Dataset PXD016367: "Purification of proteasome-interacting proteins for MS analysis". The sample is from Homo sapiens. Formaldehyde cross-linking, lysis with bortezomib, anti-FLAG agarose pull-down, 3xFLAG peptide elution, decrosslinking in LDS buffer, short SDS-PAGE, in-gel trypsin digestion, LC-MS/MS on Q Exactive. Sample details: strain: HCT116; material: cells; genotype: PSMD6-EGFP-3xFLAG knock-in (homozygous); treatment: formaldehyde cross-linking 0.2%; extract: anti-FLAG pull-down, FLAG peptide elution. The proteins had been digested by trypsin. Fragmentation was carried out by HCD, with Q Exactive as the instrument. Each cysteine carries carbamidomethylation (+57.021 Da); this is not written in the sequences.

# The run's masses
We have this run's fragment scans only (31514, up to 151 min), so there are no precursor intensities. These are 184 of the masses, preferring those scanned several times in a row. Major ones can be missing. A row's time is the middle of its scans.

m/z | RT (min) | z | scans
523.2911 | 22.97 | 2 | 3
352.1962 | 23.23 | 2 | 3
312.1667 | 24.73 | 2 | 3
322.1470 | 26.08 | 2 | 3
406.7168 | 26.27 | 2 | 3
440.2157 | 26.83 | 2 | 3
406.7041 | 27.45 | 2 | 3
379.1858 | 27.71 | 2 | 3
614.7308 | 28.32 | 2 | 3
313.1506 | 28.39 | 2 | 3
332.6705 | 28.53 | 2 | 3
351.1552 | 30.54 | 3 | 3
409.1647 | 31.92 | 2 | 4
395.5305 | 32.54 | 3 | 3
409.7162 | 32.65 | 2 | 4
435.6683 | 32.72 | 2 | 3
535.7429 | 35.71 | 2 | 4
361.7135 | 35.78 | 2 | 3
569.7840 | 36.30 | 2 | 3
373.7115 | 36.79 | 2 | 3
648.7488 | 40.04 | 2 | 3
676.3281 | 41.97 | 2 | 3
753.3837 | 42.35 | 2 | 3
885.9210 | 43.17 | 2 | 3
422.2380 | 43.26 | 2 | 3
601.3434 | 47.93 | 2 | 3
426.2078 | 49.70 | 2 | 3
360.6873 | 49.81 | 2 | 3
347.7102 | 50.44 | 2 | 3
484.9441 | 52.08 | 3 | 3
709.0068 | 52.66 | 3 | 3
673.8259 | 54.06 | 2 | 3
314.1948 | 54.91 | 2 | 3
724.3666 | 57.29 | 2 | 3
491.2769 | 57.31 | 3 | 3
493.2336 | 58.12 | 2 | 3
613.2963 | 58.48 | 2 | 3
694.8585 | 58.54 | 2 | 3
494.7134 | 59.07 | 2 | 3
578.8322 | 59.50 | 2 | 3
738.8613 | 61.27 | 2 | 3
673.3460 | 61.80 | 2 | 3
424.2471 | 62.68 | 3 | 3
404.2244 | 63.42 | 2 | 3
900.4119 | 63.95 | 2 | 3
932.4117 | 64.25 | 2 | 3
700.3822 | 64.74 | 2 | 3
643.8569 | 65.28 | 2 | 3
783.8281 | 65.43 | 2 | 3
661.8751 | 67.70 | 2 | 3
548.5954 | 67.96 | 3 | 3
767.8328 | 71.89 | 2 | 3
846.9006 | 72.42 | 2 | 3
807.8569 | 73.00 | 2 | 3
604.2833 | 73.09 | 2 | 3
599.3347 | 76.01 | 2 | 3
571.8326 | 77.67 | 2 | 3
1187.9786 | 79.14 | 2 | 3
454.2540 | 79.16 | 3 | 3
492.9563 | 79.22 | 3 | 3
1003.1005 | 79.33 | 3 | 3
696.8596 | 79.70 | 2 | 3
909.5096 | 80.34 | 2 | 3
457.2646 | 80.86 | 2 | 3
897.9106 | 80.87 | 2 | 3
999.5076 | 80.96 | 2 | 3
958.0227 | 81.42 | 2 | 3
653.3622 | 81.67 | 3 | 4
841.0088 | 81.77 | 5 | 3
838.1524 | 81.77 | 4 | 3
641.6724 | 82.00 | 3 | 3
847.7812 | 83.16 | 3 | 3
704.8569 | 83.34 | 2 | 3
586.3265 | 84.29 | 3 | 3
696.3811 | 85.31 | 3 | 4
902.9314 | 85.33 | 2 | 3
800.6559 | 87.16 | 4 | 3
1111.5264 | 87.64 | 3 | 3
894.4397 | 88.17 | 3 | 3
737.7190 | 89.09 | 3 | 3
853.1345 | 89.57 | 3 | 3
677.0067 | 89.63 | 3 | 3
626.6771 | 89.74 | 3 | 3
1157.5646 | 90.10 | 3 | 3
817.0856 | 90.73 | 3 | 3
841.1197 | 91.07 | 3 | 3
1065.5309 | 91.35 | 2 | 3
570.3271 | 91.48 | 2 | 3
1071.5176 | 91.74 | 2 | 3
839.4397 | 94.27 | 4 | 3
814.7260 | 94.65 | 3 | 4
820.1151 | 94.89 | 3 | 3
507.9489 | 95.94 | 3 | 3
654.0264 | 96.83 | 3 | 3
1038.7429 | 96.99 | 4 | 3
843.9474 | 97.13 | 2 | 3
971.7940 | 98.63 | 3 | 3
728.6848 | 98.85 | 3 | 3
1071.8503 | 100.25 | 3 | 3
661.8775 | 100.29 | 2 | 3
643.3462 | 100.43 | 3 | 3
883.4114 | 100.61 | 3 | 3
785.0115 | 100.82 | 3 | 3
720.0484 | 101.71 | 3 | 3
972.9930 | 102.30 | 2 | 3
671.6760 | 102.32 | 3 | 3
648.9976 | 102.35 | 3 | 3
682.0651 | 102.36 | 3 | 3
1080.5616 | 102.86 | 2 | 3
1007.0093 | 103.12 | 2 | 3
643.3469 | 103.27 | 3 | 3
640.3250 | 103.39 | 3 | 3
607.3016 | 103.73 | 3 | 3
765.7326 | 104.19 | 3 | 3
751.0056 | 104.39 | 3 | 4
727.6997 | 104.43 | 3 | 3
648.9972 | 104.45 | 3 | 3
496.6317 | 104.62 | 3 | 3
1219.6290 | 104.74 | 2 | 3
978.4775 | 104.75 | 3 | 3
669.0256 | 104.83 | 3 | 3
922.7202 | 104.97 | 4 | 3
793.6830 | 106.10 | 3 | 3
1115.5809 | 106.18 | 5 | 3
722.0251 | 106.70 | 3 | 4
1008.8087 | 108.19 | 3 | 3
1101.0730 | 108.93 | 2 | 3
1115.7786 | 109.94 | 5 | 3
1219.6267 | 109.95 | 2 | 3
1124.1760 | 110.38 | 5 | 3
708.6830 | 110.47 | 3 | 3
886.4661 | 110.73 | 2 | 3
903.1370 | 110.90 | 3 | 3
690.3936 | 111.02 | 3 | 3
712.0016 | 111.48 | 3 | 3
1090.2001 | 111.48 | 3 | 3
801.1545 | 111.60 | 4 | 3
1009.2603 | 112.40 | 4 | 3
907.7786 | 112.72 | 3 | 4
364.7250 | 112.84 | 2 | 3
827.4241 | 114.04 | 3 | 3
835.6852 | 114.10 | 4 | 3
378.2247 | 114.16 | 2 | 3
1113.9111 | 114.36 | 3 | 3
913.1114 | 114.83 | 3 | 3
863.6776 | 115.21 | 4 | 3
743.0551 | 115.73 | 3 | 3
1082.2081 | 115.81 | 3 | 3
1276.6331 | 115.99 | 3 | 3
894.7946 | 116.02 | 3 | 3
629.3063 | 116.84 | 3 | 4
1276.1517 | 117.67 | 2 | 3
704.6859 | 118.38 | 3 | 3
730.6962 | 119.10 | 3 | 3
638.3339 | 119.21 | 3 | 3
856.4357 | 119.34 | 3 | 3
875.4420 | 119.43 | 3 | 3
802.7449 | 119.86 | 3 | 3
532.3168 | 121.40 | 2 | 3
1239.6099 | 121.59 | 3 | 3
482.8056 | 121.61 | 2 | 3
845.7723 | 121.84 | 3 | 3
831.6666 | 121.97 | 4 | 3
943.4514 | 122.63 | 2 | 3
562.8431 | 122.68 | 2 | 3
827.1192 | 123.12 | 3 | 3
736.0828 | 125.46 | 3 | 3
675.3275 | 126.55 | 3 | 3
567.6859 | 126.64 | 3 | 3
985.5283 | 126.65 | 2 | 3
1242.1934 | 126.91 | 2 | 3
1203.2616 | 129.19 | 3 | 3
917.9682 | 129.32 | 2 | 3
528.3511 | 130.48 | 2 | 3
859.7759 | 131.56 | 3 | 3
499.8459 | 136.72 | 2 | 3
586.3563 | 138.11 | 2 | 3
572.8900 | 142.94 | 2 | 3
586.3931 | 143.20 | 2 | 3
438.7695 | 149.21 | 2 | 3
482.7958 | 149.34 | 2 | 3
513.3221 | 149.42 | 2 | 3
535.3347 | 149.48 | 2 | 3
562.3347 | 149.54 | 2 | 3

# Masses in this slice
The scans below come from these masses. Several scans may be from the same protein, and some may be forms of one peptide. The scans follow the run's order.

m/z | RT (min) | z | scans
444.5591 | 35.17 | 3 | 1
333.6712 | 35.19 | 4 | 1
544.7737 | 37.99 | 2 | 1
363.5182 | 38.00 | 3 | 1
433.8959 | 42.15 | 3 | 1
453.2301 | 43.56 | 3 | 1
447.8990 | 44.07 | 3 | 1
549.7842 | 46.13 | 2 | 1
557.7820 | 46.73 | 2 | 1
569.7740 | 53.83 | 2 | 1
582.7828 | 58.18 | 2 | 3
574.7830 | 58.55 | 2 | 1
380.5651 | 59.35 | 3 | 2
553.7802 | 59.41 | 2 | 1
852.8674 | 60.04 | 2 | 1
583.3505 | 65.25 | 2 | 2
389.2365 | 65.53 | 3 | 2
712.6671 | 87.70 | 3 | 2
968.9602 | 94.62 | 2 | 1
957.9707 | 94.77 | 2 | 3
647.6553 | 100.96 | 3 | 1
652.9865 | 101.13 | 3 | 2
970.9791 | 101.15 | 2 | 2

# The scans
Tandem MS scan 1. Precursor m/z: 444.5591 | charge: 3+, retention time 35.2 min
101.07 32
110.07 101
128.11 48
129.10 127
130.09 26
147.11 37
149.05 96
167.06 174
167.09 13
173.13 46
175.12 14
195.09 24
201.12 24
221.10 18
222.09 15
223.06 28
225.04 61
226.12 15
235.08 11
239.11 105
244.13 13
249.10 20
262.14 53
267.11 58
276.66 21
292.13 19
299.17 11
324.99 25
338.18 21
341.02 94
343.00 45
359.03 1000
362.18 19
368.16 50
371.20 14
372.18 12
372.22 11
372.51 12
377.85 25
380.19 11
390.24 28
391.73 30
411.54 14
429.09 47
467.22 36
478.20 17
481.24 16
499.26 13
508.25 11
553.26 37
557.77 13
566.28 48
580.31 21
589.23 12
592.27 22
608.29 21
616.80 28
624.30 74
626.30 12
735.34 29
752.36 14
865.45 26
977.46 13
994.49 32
Fragment annotation: y1 147.11; y2 262.14; y3 390.24; y4 553.26; y5 624.30; y6 752.36; y7 865.45; y8 994.49; y9 2+ 566.28; y9 3+ 377.85; y10 2+ 616.80; y10 3+ 411.54; b2 201.12; b3 338.18; b4 467.22; b5 580.31; y1-H2O 129.10; y1-NH3 130.09; y2-H2O 244.13; y3-H2O 372.22; y6-NH3 735.34; y8-NH3 977.46; y10-NH3 2+ 608.29; a2 173.13; HEL-H2O internal 362.18; THE internal 368.16; HEL internal 380.19; AM[Dioxidation]KD internal 478.20; THEL internal 481.24; HELQ internal 508.25; immonium Q 101.07; immonium H 110.07
Sequence: VTHELQAM[Dioxidation]KDK [0.90]
Source protein: 26S proteasome regulatory subunit 6A (PSMC3, P17980)

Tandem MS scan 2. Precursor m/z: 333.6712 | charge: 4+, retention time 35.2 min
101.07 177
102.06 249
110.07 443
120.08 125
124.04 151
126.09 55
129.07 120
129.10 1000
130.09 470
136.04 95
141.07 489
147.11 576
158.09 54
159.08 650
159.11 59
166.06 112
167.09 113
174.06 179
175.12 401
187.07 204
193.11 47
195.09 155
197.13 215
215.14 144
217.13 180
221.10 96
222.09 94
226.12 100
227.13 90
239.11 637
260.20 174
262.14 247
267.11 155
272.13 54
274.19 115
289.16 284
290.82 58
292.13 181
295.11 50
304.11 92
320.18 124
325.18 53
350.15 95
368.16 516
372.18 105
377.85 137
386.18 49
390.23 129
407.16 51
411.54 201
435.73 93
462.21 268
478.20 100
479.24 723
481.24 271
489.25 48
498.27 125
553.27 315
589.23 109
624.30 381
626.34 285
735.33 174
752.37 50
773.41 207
The same neutral mass as scan 1, at another charge and at about the same time. Shared peaks include that scan's y1, y2, y3, y4, y5, y6, y9 3+ and y10 3+.
Fragment annotation: y1 147.11; y2 262.14; y3 390.23; y4 553.27; y5 624.30; y6 752.37; y9 3+ 377.85; y10 3+ 411.54; y1-H2O 129.10; y1-NH3 130.09; y6-NH3 735.33; THE-H2O internal 350.15; THE internal 368.16; AM[Dioxidation]KD internal 478.20; THEL internal 481.24; immonium Q 101.07; immonium E 102.06; immonium H 110.07
Sequence: VTHELQAM[Dioxidation]KDK [0.90]
Source protein: 26S proteasome regulatory subunit 6A (PSMC3, P17980)

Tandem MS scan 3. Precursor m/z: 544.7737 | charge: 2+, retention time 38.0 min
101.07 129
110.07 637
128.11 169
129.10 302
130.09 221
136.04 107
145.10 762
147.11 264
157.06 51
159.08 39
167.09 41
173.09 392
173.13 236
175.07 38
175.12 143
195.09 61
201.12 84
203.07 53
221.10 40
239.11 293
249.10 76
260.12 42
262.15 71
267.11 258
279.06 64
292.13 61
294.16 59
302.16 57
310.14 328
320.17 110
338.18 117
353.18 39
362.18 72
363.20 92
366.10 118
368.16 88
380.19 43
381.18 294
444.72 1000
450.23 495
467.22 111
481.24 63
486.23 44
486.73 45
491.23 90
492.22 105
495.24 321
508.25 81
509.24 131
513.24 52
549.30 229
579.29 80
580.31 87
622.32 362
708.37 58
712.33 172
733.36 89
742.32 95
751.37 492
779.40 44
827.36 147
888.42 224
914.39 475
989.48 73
Against scan 1, the neutral mass is about 243.12 Da lighter. Shared peaks include that scan's b2, b3, b4, b5 and y1. Moved by the same mass: that scan's y4 to 310.14 (y2 here), y5 to 381.18 (y3 here), y6 to 509.24 (y4 here), y7 to 622.32 (y5 here), y8 to 751.37 (y6 here).
Fragment annotation: y1 147.11; y2 310.14; y3 381.18; y4 509.24; y5 622.32; y6 751.37; y7 888.42; y7 2+ 444.72; y8 2+ 495.24; b2 201.12; b3 338.18; b4 467.22; b5 580.31; b6 708.37; b7 779.40; y1-H2O 129.10; y1-NH3 130.09; y2-H2O 292.13; y4-H2O 491.23; y4-NH3 492.22; y6-H2O 733.36; y8-H2O 2+ 486.23; b3-H2O 320.17; a2 173.13; TH-H2O internal 221.10; TH internal 239.11; HE-H2O internal 249.10; HE internal 267.11; HEL-H2O internal 362.18; THE internal 368.16; HEL internal 380.19; THEL internal 481.24; HELQ internal 508.25; immonium Q 101.07; immonium H 110.07; y8-H2O 2+ 13C 486.73
Sequence: VTHELQAM[Dioxidation]K [0.90]
Source protein: 26S proteasome regulatory subunit 6A (PSMC3, P17980)

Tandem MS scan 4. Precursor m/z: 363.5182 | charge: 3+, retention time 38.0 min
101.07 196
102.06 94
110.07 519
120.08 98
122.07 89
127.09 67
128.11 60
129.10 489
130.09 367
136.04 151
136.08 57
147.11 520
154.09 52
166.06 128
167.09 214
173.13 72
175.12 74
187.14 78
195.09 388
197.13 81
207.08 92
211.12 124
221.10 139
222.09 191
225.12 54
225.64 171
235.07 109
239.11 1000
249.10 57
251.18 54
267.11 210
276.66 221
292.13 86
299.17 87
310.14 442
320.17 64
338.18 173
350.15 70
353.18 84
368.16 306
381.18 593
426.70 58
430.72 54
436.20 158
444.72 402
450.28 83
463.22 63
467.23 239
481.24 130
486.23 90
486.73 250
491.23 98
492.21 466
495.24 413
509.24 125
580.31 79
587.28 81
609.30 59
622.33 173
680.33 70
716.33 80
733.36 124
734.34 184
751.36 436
Same neutral mass as scan 3, at another charge and at about the same time. The peaks in common include that scan's y1, y2, y3, y4, y5, y6, y7 2+ and y8 2+.
Fragment annotation: y1 147.11; y2 310.14; y3 381.18; y4 509.24; y5 622.33; y6 751.36; y7 2+ 444.72; y8 2+ 495.24; b3 338.18; b4 467.23; b5 580.31; y1-H2O 129.10; y1-NH3 130.09; y2-H2O 292.13; y4-H2O 491.23; y4-NH3 492.21; y6-H2O 733.36; y6-NH3 734.34; y7-NH3 2+ 436.20; y8-H2O 2+ 486.23; y8-NH3 2+ 486.73; b3-H2O 320.17; a2 173.13; AM[Dioxidation]-CO internal 207.08; TH-CO internal 211.12; TH-H2O internal 221.10; AM[Dioxidation] internal 235.07; TH internal 239.11; HE-H2O internal 249.10; HE internal 267.11; THE-H2O internal 350.15; THE internal 368.16; THEL internal 481.24; immonium Q 101.07; immonium E 102.06; immonium H 110.07
Sequence: VTHELQAM[Dioxidation]K [0.90]
Source protein: 26S proteasome regulatory subunit 6A (PSMC3, P17980)

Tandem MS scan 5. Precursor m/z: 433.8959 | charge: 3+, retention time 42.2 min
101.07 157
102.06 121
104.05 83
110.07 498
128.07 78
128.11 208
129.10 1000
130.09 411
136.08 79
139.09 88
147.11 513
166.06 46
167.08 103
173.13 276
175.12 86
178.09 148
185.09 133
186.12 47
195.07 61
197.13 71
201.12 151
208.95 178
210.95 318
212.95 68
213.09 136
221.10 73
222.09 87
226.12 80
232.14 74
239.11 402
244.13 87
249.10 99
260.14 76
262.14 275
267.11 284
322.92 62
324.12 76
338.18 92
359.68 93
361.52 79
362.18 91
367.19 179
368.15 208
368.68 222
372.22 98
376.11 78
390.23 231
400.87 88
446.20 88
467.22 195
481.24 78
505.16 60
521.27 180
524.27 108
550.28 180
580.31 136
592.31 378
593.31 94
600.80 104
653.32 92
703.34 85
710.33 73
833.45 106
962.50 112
Against scan 1, the neutral mass is about 31.99 Da lighter. Shared peaks include scan 1's b2, b3, b4, b5, y1, y2 and y3. Shifted by that mass, divided by the ion's charge: that scan's y4 to 521.27, y5 to 592.31, y7 to 833.45, y8 to 962.50, y9 2+ to 550.28.
Fragment annotation: y1 147.11; y2 262.14; y3 390.23; y4 521.27; y5 592.31; y7 833.45; y8 962.50; y9 2+ 550.28; y9 3+ 367.19; y10 2+ 600.80; y10 3+ 400.87; b2 201.12; b3 338.18; b4 467.22; b5 580.31; y1-H2O 129.10; y1-NH3 130.09; y2-H2O 244.13; y3-H2O 372.22; y6-NH3 703.34; a2 173.13; TH-H2O internal 221.10; TH internal 239.11; HE-H2O internal 249.10; MK internal 260.14; HE internal 267.11; THE internal 368.15; AMKD internal 446.20; immonium Q 101.07; immonium E 102.06; immonium M 104.05; immonium H 110.07
Sequence: VTHELQAMKDK [0.99]
Source protein: 26S proteasome regulatory subunit 6A (PSMC3, P17980)

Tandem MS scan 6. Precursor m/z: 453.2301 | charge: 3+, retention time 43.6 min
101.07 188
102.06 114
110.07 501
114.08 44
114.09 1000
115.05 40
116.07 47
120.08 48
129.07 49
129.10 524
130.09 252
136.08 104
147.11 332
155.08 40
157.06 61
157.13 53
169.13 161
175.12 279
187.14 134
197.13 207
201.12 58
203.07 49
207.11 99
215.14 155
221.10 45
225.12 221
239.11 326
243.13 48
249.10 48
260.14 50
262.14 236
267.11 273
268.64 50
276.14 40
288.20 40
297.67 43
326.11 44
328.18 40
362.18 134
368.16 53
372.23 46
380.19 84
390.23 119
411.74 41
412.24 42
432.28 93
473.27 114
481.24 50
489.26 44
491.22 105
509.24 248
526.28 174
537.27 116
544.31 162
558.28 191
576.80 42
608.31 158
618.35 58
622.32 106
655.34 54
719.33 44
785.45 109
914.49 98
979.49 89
Relative to scan 5, the neutral mass is about 58.00 Da heavier. Shared peaks include scan 5's y1, y2 and y3.
Fragment annotation: y1 147.11; y2 262.14; y3 390.23; y4 537.27; y5 608.31; y9 2+ 558.28; b2 243.13; b3 380.19; b4 509.24; b5 622.32; y1-H2O 129.10; y1-NH3 130.09; y3-H2O 372.23; y4-CH4SO 473.27; y4-H2O 2+ 260.14; y5-CH4SO 544.31; y6-NH3 719.33; y7-CH4SO 785.45; y8-CH4SO 914.49; y8-NH3 2+ 481.24; y9-CH4SO 2+ 526.28; b2-H2O 225.12; b3-H2O 362.18; b4-H2O 491.22; a1 114.09; a2 215.14; TH-H2O internal 221.10; TH internal 239.11; HE-H2O internal 249.10; HE internal 267.11; M[Oxidation]K internal 276.14; THE internal 368.16; immonium Q 101.07; immonium E 102.06; immonium H 110.07
Sequence: [Acetyl]-VTHELQAM[Oxidation]KDK [0.85]
Source protein: 26S proteasome regulatory subunit 6A (PSMC3, P17980)

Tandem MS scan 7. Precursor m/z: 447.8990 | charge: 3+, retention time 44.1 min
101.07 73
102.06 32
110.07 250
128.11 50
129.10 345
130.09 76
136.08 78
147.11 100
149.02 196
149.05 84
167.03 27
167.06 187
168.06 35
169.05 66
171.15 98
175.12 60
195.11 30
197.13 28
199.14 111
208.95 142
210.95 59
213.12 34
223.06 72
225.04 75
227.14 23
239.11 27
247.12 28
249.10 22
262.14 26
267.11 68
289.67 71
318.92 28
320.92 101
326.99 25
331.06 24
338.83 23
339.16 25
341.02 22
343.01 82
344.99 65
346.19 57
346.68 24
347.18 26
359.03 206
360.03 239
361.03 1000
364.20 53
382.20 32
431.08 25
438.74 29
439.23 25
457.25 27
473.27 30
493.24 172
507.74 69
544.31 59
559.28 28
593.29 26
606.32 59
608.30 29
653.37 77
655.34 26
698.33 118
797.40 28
Compared with scan 6, the neutral mass is about 15.99 Da lighter. Recurring here: scan 6's y1, y2 and y5. Moved by the same mass: scan 6's b2 to 227.14, b3 to 364.20, b4 to 493.24, b5 to 606.32.
Fragment annotation: y1 147.11; y2 262.14; y5 608.30; b2 227.14; b3 364.20; b4 493.24; b4 2+ 247.12; b5 606.32; y1-H2O 129.10; y1-NH3 130.09; y4-CH4SO 473.27; y5-CH4SO 544.31; b3-H2O 346.19; a2 199.14; immonium Q 101.07; immonium E 102.06; immonium H 110.07
Sequence: [Delta:H(2)C(2)]-VTHELQAM[Oxidation]KDK [0.70]
Source protein: 26S proteasome regulatory subunit 6A (PSMC3, P17980), if the peptide is right

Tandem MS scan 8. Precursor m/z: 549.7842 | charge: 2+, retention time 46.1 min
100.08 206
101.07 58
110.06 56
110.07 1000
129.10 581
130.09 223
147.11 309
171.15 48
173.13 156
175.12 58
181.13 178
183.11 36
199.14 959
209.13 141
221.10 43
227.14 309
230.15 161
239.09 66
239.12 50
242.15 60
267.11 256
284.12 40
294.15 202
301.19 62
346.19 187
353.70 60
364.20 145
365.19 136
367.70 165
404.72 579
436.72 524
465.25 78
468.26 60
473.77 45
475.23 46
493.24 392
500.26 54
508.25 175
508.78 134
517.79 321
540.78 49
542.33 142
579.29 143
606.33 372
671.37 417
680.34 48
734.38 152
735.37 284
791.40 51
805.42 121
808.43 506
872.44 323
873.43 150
Fragment annotation: y1 147.11; y2 294.15; y3 365.19; y6 735.37; y7 872.44; y7 2+ 436.72; b2 227.14; b3 364.20; b4 493.24; b5 606.33; b6 734.38; b6 2+ 367.70; b7 805.42; y1-H2O 129.10; y1-NH3 130.09; y2-CH4SO 230.15; y3-CH4SO 301.19; y5-CH4SO 542.33; y6-CH4SO 671.37; y7-CH4SO 808.43; y7-CH4SO 2+ 404.72; b2-H2O 209.13; b3-H2O 346.19; b4-H2O 475.23; a2 199.14; a4 465.25; precursor-CH4SO 2+ 517.79; precursor-H2O 2+ 540.78; TH-H2O internal 221.10; TH internal 239.12; LQ internal 242.15; HE internal 267.11; HELQ internal 508.25; immonium Q 101.07; immonium H 110.07
Sequence: [Delta:H(2)C(2)]-VTHELQAM[Oxidation]K [0.80]
Source protein: 26S proteasome regulatory subunit 6A (PSMC3, P17980), if the peptide is right

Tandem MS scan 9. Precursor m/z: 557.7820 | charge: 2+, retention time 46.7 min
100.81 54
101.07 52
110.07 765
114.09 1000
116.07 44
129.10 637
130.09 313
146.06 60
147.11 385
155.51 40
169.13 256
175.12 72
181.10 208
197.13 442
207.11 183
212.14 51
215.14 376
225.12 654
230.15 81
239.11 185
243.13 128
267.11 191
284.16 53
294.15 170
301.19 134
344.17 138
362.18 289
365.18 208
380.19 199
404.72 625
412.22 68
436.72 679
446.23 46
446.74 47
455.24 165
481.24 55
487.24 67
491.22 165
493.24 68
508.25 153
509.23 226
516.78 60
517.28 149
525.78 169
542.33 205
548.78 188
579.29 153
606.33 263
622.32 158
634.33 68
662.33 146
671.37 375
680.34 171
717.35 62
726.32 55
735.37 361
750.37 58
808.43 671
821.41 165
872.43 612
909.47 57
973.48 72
Against scan 6, this peptide measures about 243.12 Da lighter. The peaks in common include scan 6's b2, b3, b4, b5 and y1. Moved by the same mass, divided by the ion's charge: scan 6's y4 to 294.15 (y2 here), y5 to 365.18 (y3 here), y9 2+ to 436.72 (y7 2+ here).
Fragment annotation: y1 147.11; y2 294.15; y3 365.18; y4 493.24; y5 606.33; y6 735.37; y7 872.43; y7 2+ 436.72; y8 973.48; y8 2+ 487.24; b2 243.13; b3 380.19; b4 509.23; b5 622.32; b6 750.37; b7 821.41; y1-H2O 129.10; y1-NH3 130.09; y2-CH4SO 230.15; y3-CH4SO 301.19; y5-CH4SO 542.33; y6-CH4SO 671.37; y6-H2O 717.35; y7-CH4SO 808.43; y7-CH4SO 2+ 404.72; y8-CH4SO 909.47; y8-CH4SO 2+ 455.24; b2-H2O 225.12; b3-H2O 362.18; b4-H2O 491.22; a1 114.09; a2 215.14; a4 481.24; precursor-CH4SO 2+ 525.78; precursor-H2O 2+ 548.78; TH internal 239.11; HE internal 267.11; HELQ internal 508.25; immonium Q 101.07; immonium H 110.07
Sequence: [Acetyl]-VTHELQAM[Oxidation]K [0.90]
Source protein: 26S proteasome regulatory subunit 6A (PSMC3, P17980)

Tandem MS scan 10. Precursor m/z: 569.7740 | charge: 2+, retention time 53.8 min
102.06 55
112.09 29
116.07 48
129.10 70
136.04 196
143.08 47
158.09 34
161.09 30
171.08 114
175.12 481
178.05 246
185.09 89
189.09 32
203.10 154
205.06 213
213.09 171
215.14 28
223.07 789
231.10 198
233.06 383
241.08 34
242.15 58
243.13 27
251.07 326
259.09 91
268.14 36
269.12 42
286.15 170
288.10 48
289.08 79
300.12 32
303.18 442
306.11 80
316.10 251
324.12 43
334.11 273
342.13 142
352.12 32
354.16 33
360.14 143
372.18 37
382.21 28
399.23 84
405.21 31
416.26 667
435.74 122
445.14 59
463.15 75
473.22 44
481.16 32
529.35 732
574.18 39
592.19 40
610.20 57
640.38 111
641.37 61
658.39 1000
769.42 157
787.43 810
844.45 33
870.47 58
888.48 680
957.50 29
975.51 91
Fragment annotation: y1 175.12; y2 303.18; y3 416.26; y4 529.35; y5 658.39; y6 787.43; y7 888.48; y8 975.51; b2 251.07; b3 352.12; b4 481.16; b5 610.20; y1-NH3 158.09; y2-NH3 286.15; y3-NH3 399.23; y5-H2O 640.38; y6-H2O 769.42; y7-H2O 870.47; y7-H2O 2+ 435.74; y8-H2O 957.50; b2-H2O 233.06; b3-H2O 334.11; b4-H2O 463.15; b5-H2O 592.19; a1 136.04; a2 223.07; a3 324.12; ST-CO internal 161.09; ST-H2O internal 171.08; ST internal 189.09; TE-CO internal 203.10; TE-H2O internal 213.09; EI-CO internal 215.14; TE internal 231.10; EE-H2O internal 241.08; IQ internal 242.15; EI internal 243.13; EE internal 259.09; TEE-H2O internal 342.13; EEI-H2O internal 354.16; TEE internal 360.14; EEI internal 372.18; TEEI internal 473.22; immonium E 102.06; immonium R-NH3 112.09
Sequence: M[Dioxidation]STEEIIQR [0.90]
Source protein: 26S proteasome regulatory subunit 6A (PSMC3, P17980)

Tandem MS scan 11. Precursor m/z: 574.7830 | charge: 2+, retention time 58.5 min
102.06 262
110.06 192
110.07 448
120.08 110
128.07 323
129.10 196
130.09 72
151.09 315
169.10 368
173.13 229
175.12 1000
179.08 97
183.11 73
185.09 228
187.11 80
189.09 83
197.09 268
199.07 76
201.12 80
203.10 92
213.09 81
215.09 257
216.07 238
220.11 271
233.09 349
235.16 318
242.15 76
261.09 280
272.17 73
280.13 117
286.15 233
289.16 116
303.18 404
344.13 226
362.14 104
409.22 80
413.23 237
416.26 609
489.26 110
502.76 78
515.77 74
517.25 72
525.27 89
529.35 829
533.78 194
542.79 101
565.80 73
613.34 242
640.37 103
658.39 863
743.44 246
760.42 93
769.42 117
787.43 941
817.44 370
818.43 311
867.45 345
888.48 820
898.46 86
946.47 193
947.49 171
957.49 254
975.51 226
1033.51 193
Relative to scan 10, this peptide measures about 10.02 Da heavier. The peaks in common include that scan's y1, y2, y3, y4, y5, y6, y7 and y8. Shifted by that mass: that scan's b2 to 261.09, b3 to 362.14.
Fragment annotation: y1 175.12; y2 303.18; y3 416.26; y4 529.35; y5 658.39; y6 787.43; y7 888.48; y8 975.51; b2 261.09; b3 362.14; y2-NH3 286.15; y5-H2O 640.37; y6-H2O 769.42; b3-H2O 344.13; a2 233.09; ST internal 189.09; IQ internal 242.15; immonium E 102.06
Sequence: [Acetyl]-MSTEEIIQR [0.90]
Source protein: 26S proteasome regulatory subunit 6A (PSMC3, P17980)

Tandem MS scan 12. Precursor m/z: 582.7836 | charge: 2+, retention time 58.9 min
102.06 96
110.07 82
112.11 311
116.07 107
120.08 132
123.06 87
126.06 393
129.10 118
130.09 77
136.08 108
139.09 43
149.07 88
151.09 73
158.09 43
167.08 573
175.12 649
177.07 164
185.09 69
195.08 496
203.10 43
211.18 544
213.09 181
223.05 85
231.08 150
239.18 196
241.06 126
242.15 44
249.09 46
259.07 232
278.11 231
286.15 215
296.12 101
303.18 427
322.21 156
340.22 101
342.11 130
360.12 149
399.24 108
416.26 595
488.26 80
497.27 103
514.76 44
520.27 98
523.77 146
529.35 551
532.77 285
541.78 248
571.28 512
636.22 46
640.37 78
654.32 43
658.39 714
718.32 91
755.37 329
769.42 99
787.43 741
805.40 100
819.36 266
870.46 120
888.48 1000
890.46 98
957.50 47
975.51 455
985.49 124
Compared with scan 11, the neutral mass is about 16.00 Da heavier. Shared peaks include scan 11's y1, y2, y3, y4, y5, y6, y7 and y8.
Fragment annotation: y1 175.12; y2 303.18; y3 416.26; y4 529.35; y5 658.39; y6 787.43; y7 888.48; y8 975.51; y8 2+ 488.26; b5 636.22; y1-NH3 158.09; y2-NH3 286.15; y3-NH3 399.24; y5-H2O 640.37; y6-H2O 769.42; y7-H2O 870.46; y8-H2O 957.50; b2-CH4SO 213.09; b2-H2O 259.07; b3-H2O 360.12; a2 249.09; IQ internal 242.15; immonium E 102.06
Sequence: [Acetyl]-M[Oxidation]STEEIIQR [0.90]
Source protein: 26S proteasome regulatory subunit 6A (PSMC3, P17980)

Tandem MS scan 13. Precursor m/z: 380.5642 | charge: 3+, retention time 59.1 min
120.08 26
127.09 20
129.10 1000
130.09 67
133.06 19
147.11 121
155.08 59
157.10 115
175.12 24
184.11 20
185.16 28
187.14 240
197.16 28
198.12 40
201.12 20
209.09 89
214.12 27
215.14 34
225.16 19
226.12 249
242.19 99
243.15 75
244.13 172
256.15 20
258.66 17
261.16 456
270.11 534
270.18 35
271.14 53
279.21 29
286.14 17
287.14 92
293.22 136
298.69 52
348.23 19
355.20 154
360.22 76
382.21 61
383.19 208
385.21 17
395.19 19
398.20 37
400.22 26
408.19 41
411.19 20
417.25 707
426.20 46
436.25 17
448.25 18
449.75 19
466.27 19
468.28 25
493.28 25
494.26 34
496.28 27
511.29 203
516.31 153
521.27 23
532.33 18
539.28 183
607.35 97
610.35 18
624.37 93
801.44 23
Fragment annotation: y1 147.11; y2 261.16; y3 360.22; y4 417.25; y5 516.31; y5 2+ 258.66; y8 801.44; y9 2+ 449.75; b2 242.19; b5 511.29; b5 2+ 256.15; b6 624.37; y1-H2O 129.10; y1-NH3 130.09; y2-H2O 243.15; y2-NH3 244.13; y4-NH3 400.22; b2-NH3 225.16; b5-H2O 493.28; b5-NH3 494.26; b6-NH3 607.35; PGD internal 270.11; LVG internal 270.18; GVN internal 271.14; GDL internal 286.14; PGDL internal 383.19; GDLV internal 385.21; KPGD internal 398.20; PGDLVG internal 539.28
Sequence: LKPGDLVGVNK [0.99]
Source protein: 26S proteasome regulatory subunit 6A (PSMC3, P17980)

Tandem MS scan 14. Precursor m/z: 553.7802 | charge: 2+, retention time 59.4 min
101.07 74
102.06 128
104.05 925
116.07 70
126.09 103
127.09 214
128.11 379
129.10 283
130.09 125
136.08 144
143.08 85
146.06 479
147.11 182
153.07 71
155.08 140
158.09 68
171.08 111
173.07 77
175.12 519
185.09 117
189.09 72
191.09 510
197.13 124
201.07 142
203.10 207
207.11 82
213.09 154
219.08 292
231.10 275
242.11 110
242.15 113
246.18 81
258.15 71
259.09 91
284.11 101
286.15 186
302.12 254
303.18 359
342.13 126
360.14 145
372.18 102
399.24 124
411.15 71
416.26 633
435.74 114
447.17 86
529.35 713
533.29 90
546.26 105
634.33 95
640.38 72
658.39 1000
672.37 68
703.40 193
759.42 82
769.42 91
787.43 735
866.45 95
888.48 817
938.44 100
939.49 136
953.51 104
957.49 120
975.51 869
Compared with scan 10, this peptide measures about 31.99 Da lighter. Recurring here: that scan's y1, y2, y3, y4, y5, y6, y7 and y8. Moved by the same mass: scan 10's b2 to 219.08.
Fragment annotation: y1 175.12; y2 303.18; y3 416.26; y4 529.35; y5 658.39; y6 787.43; y7 888.48; y8 975.51; b2 219.08; y1-NH3 158.09; y2-NH3 286.15; y3-NH3 399.24; y5-H2O 640.38; y6-H2O 769.42; y7-H2O 2+ 435.74; y8-H2O 957.49; b2-H2O 201.07; b3-H2O 302.12; a2 191.09; ST-H2O internal 171.08; ST internal 189.09; TE-CO internal 203.10; TE-H2O internal 213.09; TE internal 231.10; IQ internal 242.15; EE internal 259.09; TEE-H2O internal 342.13; TEE internal 360.14; STEE internal 447.17; immonium Q 101.07; immonium E 102.06; immonium M 104.05
Sequence: MSTEEIIQR [0.99]
Source protein: 26S proteasome regulatory subunit 6A (PSMC3, P17980)

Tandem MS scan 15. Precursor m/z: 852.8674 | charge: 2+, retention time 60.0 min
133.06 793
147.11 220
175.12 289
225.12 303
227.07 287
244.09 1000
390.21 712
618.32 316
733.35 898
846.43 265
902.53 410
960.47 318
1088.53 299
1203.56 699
Fragment annotation: y1 175.12; y3 390.21; y5 618.32; y6 733.35; y7 846.43; y8 960.47; y10 1088.53; y11 1203.56; b2 244.09; b2-NH3 227.07
Sequence: DQEEDGANIDLDSQR [0.99]
Source protein: 26S proteasome regulatory subunit 6A (PSMC3, P17980)

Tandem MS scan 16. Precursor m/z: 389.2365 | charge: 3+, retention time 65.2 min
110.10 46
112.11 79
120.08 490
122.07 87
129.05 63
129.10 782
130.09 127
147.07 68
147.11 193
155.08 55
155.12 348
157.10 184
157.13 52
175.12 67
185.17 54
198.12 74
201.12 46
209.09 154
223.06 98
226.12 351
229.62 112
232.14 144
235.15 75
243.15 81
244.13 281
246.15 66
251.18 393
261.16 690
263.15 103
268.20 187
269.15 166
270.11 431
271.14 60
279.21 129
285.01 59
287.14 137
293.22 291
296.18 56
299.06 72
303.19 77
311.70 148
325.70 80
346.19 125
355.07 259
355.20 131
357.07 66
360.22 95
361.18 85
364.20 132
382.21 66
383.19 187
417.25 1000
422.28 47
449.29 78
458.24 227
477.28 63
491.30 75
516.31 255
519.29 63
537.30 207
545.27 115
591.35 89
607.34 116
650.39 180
Against scan 13, the neutral mass is about 26.02 Da heavier. Shared peaks include that scan's y1, y2, y3, y4 and y5. Moved by the same mass, divided by the ion's charge: scan 13's b2 to 268.20, b5 to 537.30, b5 2+ to 269.15, b6 to 650.39.
Fragment annotation: y1 147.11; y2 261.16; y3 360.22; y4 417.25; y5 516.31; b2 268.20; b4 422.28; b5 537.30; b5 2+ 269.15; b6 650.39; b6 2+ 325.70; y1-H2O 129.10; y1-NH3 130.09; y2-H2O 243.15; y2-NH3 244.13; b2-NH3 251.18; b5-H2O 519.29; a1 112.11; PGD internal 270.11; GVN internal 271.14; PGDL internal 383.19
Sequence: [Delta:H(2)C(2)]-LKPGDLVGVNK [0.85]
Source protein: 26S proteasome regulatory subunit 6A (PSMC3, P17980)

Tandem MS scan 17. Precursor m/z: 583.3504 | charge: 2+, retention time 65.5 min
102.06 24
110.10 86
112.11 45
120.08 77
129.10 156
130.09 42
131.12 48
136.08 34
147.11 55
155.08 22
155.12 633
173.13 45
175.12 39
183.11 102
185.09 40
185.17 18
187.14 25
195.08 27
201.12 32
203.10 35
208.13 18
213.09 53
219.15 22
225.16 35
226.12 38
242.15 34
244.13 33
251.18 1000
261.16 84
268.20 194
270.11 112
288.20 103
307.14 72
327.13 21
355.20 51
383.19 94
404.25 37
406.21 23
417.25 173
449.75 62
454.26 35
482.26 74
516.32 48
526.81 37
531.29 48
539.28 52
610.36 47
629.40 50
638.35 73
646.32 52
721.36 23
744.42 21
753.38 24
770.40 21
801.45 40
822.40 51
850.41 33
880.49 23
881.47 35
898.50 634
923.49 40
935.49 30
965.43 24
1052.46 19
Same neutral mass and time as scan 16, whose b2, y2, y4 and y5 recur. So it is probably the same peptide, though this scan can't settle it alone.
Fragment annotation: -
Sequence: none found

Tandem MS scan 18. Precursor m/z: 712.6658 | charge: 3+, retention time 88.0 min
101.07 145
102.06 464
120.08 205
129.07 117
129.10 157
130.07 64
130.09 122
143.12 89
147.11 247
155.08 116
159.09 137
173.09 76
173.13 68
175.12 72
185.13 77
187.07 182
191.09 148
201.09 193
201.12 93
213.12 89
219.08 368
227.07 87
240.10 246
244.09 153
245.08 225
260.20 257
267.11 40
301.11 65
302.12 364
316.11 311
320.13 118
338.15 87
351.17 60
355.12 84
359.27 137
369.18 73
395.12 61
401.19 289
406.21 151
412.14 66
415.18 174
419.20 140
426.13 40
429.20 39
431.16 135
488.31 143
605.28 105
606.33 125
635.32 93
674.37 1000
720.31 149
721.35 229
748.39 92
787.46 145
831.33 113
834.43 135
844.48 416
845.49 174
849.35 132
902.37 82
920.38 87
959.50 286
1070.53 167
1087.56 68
Fragment annotation: y1 147.11; y2 260.20; y3 359.27; y4 488.31; y6 674.37; y7 787.46; y8 844.48; y9 959.50; y10 1087.56; b2 219.08; b3 320.13; b4 419.20; b5 605.28; b6 720.31; b7 849.35; b8 920.38; y1-H2O 129.10; y1-NH3 130.09; y10-NH3 1070.53; y12-H2O 2+ 635.32; b2-CH4SO 155.08; b3-H2O 302.12; b4-H2O 401.19; b7-H2O 831.33; b8-H2O 902.37; a2 191.09; AT internal 173.09; TV-CO internal 173.13; GE internal 187.07; EA internal 201.09; TV internal 201.12; DE-H2O internal 227.07; QD internal 244.09; DE internal 245.08; QDG internal 301.11; DEA internal 316.11; GEEV internal 415.18; IGEE internal 429.20; WDE internal 431.16; immonium Q 101.07; immonium E 102.06; immonium W 159.09
Sequence: M[Oxidation]ATVWDEAEQDGIGEEVLK [0.99]
Source protein: 26S proteasome regulatory subunit 6A (PSMC3, P17980)

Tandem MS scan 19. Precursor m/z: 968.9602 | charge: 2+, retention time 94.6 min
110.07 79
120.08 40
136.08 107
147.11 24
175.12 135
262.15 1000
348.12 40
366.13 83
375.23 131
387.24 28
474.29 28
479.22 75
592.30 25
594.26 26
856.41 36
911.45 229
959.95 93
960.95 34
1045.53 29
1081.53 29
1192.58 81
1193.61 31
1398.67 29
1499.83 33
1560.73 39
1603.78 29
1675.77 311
Fragment annotation: y1 175.12; y2 262.15; y9 1081.53; y15 2+ 911.45; b3 366.13; b4 479.22; b5 592.30; b7 856.41; b13 1560.73; b14 1675.77; b3-H2O 348.12; precursor-H2O 2+ 959.95; immonium Y 136.08
Sequence: DSYLILETLPTEYDSR + a sodium ion in place of a proton (+21.982 Da) (site open) [0.90]
Source protein: 26S proteasome regulatory subunit 6A (PSMC3, P17980)

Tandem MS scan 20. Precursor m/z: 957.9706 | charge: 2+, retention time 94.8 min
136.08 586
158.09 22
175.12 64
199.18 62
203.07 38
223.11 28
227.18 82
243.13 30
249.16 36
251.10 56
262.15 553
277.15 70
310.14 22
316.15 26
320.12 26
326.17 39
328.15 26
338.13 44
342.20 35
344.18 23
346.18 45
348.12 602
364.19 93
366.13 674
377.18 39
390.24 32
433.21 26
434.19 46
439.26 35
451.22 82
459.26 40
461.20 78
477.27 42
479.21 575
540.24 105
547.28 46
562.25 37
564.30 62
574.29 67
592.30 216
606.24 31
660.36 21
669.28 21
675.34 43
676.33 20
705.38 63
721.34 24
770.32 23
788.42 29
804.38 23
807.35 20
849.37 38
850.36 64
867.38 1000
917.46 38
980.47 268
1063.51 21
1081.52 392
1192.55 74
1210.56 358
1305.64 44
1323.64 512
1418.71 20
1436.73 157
Against scan 19, the neutral mass is about 21.98 Da lighter. Shared peaks include scan 19's b3, b4, b5, y1, y2 and y9.
Fragment annotation: y1 175.12; y2 262.15; y3 377.18; y4 540.24; y5 669.28; y7 867.38; y8 980.47; y9 1081.52; y10 1210.56; y11 1323.64; y12 1436.73; b2 203.07; b3 366.13; b4 479.21; b5 592.30; b6 705.38; y1-NH3 158.09; y7-H2O 849.37; y7-NH3 850.36; y9-H2O 1063.51; y10-H2O 1192.55; y11-H2O 1305.64; y12-H2O 1418.71; b3-H2O 348.12; b4-H2O 461.20; b5-H2O 574.29; b8-H2O 917.46; a3 338.13; a4 451.22; a5 564.30; LI-CO internal 199.18; SY-CO internal 223.11; LI internal 227.18; LE internal 243.13; YL-CO internal 249.16; SY internal 251.10; YL internal 277.15; PTE-H2O internal 310.14; LET-H2O internal 326.17; PTE internal 328.15; LET internal 344.18; SYL-H2O internal 346.18; SYL internal 364.19; YLI internal 390.24; SYLI internal 477.27; PTEYD internal 606.24; immonium Y 136.08
Sequence: DSYLILETLPTEYDSR [0.99]
Source protein: 26S proteasome regulatory subunit 6A (PSMC3, P17980)

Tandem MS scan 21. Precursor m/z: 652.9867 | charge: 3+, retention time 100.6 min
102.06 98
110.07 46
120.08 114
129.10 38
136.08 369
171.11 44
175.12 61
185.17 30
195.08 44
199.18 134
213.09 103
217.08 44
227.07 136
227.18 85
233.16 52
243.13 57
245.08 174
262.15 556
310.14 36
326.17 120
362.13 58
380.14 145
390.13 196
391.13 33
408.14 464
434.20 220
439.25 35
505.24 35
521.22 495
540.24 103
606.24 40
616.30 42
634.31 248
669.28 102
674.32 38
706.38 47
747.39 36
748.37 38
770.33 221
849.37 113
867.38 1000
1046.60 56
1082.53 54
Compared with scan 20, the neutral mass is about 42.01 Da heavier. The peaks in common include scan 20's y1, y2, y4, y5 and y7. Shifted by that mass: scan 20's b2 to 245.08, b3 to 408.14, b4 to 521.22, b5 to 634.31, b6 to 747.39.
Fragment annotation: y1 175.12; y2 262.15; y4 540.24; y5 669.28; y6 770.33; y7 867.38; y7 2+ 434.20; b2 245.08; b3 408.14; b4 521.22; b5 634.31; b6 747.39; y7-H2O 849.37; b2-H2O 227.07; b3-H2O 390.13; b5-H2O 616.30; a2 217.08; a3 380.14; LI-CO internal 199.18; LI internal 227.18; LE internal 243.13; PTEYD internal 606.24; immonium E 102.06; immonium Y 136.08
Sequence: [Acetyl]-DSYLILETLPTEYDSR [0.90]
Source protein: 26S proteasome regulatory subunit 6A (PSMC3, P17980)

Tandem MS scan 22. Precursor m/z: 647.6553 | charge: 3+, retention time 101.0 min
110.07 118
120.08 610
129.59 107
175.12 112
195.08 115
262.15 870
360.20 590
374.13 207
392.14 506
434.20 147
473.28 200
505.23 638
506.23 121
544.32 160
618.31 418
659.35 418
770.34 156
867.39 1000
Fragment annotation: y1 175.12; y2 262.15; y6 770.34; y7 867.39; y7 2+ 434.20; b3 392.14; b4 505.23; b5 618.31; b3-H2O 374.13
Sequence: [Delta:H(2)C(2)]-DSYLILETLPTEYDSR [0.40]
Source protein: 26S proteasome regulatory subunit 6A (PSMC3, P17980), if the peptide is right

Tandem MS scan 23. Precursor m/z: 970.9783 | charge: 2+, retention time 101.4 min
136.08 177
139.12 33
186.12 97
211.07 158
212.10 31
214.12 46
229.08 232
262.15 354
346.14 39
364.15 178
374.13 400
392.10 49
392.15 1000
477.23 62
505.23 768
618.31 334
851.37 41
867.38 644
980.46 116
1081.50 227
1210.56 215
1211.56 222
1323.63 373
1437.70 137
Against scan 20, the neutral mass is about 26.02 Da heavier. Recurring here: that scan's y2, y7, y8, y10 and y11. Shifted by that mass: that scan's b2 to 229.08, b3 to 392.15, b4 to 505.23, b5 to 618.31.
Fragment annotation: y2 262.15; y7 867.38; y8 980.46; y10 1210.56; y11 1323.63; b2 229.08; b3 392.15; b4 505.23; b5 618.31; b2-H2O 211.07; b3-H2O 374.13; a3 364.15; a4 477.23; immonium Y 136.08; y10 13C 1211.56
Sequence: [Delta:H(2)C(2)]-DSYLILETLPTEYDSR [0.90]
Source protein: 26S proteasome regulatory subunit 6A (PSMC3, P17980)

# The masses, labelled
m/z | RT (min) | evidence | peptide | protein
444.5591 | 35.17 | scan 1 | VTHELQAM[Dioxidation]KDK | PSMC3
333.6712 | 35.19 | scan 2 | VTHELQAM[Dioxidation]KDK | PSMC3
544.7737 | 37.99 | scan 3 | VTHELQAM[Dioxidation]K | PSMC3
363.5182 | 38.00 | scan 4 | VTHELQAM[Dioxidation]K | PSMC3
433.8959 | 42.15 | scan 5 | VTHELQAMKDK | PSMC3
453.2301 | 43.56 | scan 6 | [Acetyl]-VTHELQAM[Oxidation]KDK | PSMC3
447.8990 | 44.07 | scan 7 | [Delta:H(2)C(2)]-VTHELQAM[Oxidation]KDK (uncertain) | PSMC3, if the peptide is right
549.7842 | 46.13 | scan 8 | [Delta:H(2)C(2)]-VTHELQAM[Oxidation]K (uncertain) | PSMC3, if the peptide is right
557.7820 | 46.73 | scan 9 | [Acetyl]-VTHELQAM[Oxidation]K | PSMC3
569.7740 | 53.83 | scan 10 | M[Dioxidation]STEEIIQR | PSMC3
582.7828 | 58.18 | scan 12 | [Acetyl]-M[Oxidation]STEEIIQR | PSMC3
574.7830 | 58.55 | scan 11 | [Acetyl]-MSTEEIIQR | PSMC3
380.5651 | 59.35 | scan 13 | LKPGDLVGVNK | PSMC3
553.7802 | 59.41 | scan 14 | MSTEEIIQR | PSMC3
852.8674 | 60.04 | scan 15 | DQEEDGANIDLDSQR | PSMC3
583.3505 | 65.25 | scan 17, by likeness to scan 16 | [Delta:H(2)C(2)]-LKPGDLVGVNK | PSMC3
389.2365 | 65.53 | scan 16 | [Delta:H(2)C(2)]-LKPGDLVGVNK | PSMC3
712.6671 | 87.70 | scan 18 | M[Oxidation]ATVWDEAEQDGIGEEVLK | PSMC3
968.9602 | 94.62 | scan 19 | DSYLILETLPTEYDSR, carrying a sodium ion in place of a proton (+21.982 Da) at an undetermined site | PSMC3
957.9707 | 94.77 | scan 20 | DSYLILETLPTEYDSR | PSMC3
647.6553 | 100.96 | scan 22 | [Delta:H(2)C(2)]-DSYLILETLPTEYDSR (only a guess) | PSMC3, if the peptide is right
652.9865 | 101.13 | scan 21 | [Acetyl]-DSYLILETLPTEYDSR | PSMC3
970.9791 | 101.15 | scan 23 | [Delta:H(2)C(2)]-DSYLILETLPTEYDSR | PSMC3

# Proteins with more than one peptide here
- Scans 1, 2, 3, 4, 5, 6, 9, 10, 11, 12, 13, 14, 15, 16, 18, 19, 20, 21 and 23: 7 peptides of 26S proteasome regulatory subunit 6A (PSMC3, P17980). These scans cover residues 17-44, 62-72, 103-117 and 145-171 of its 439 residues. Scans 7, 8 and 22 may belong here too.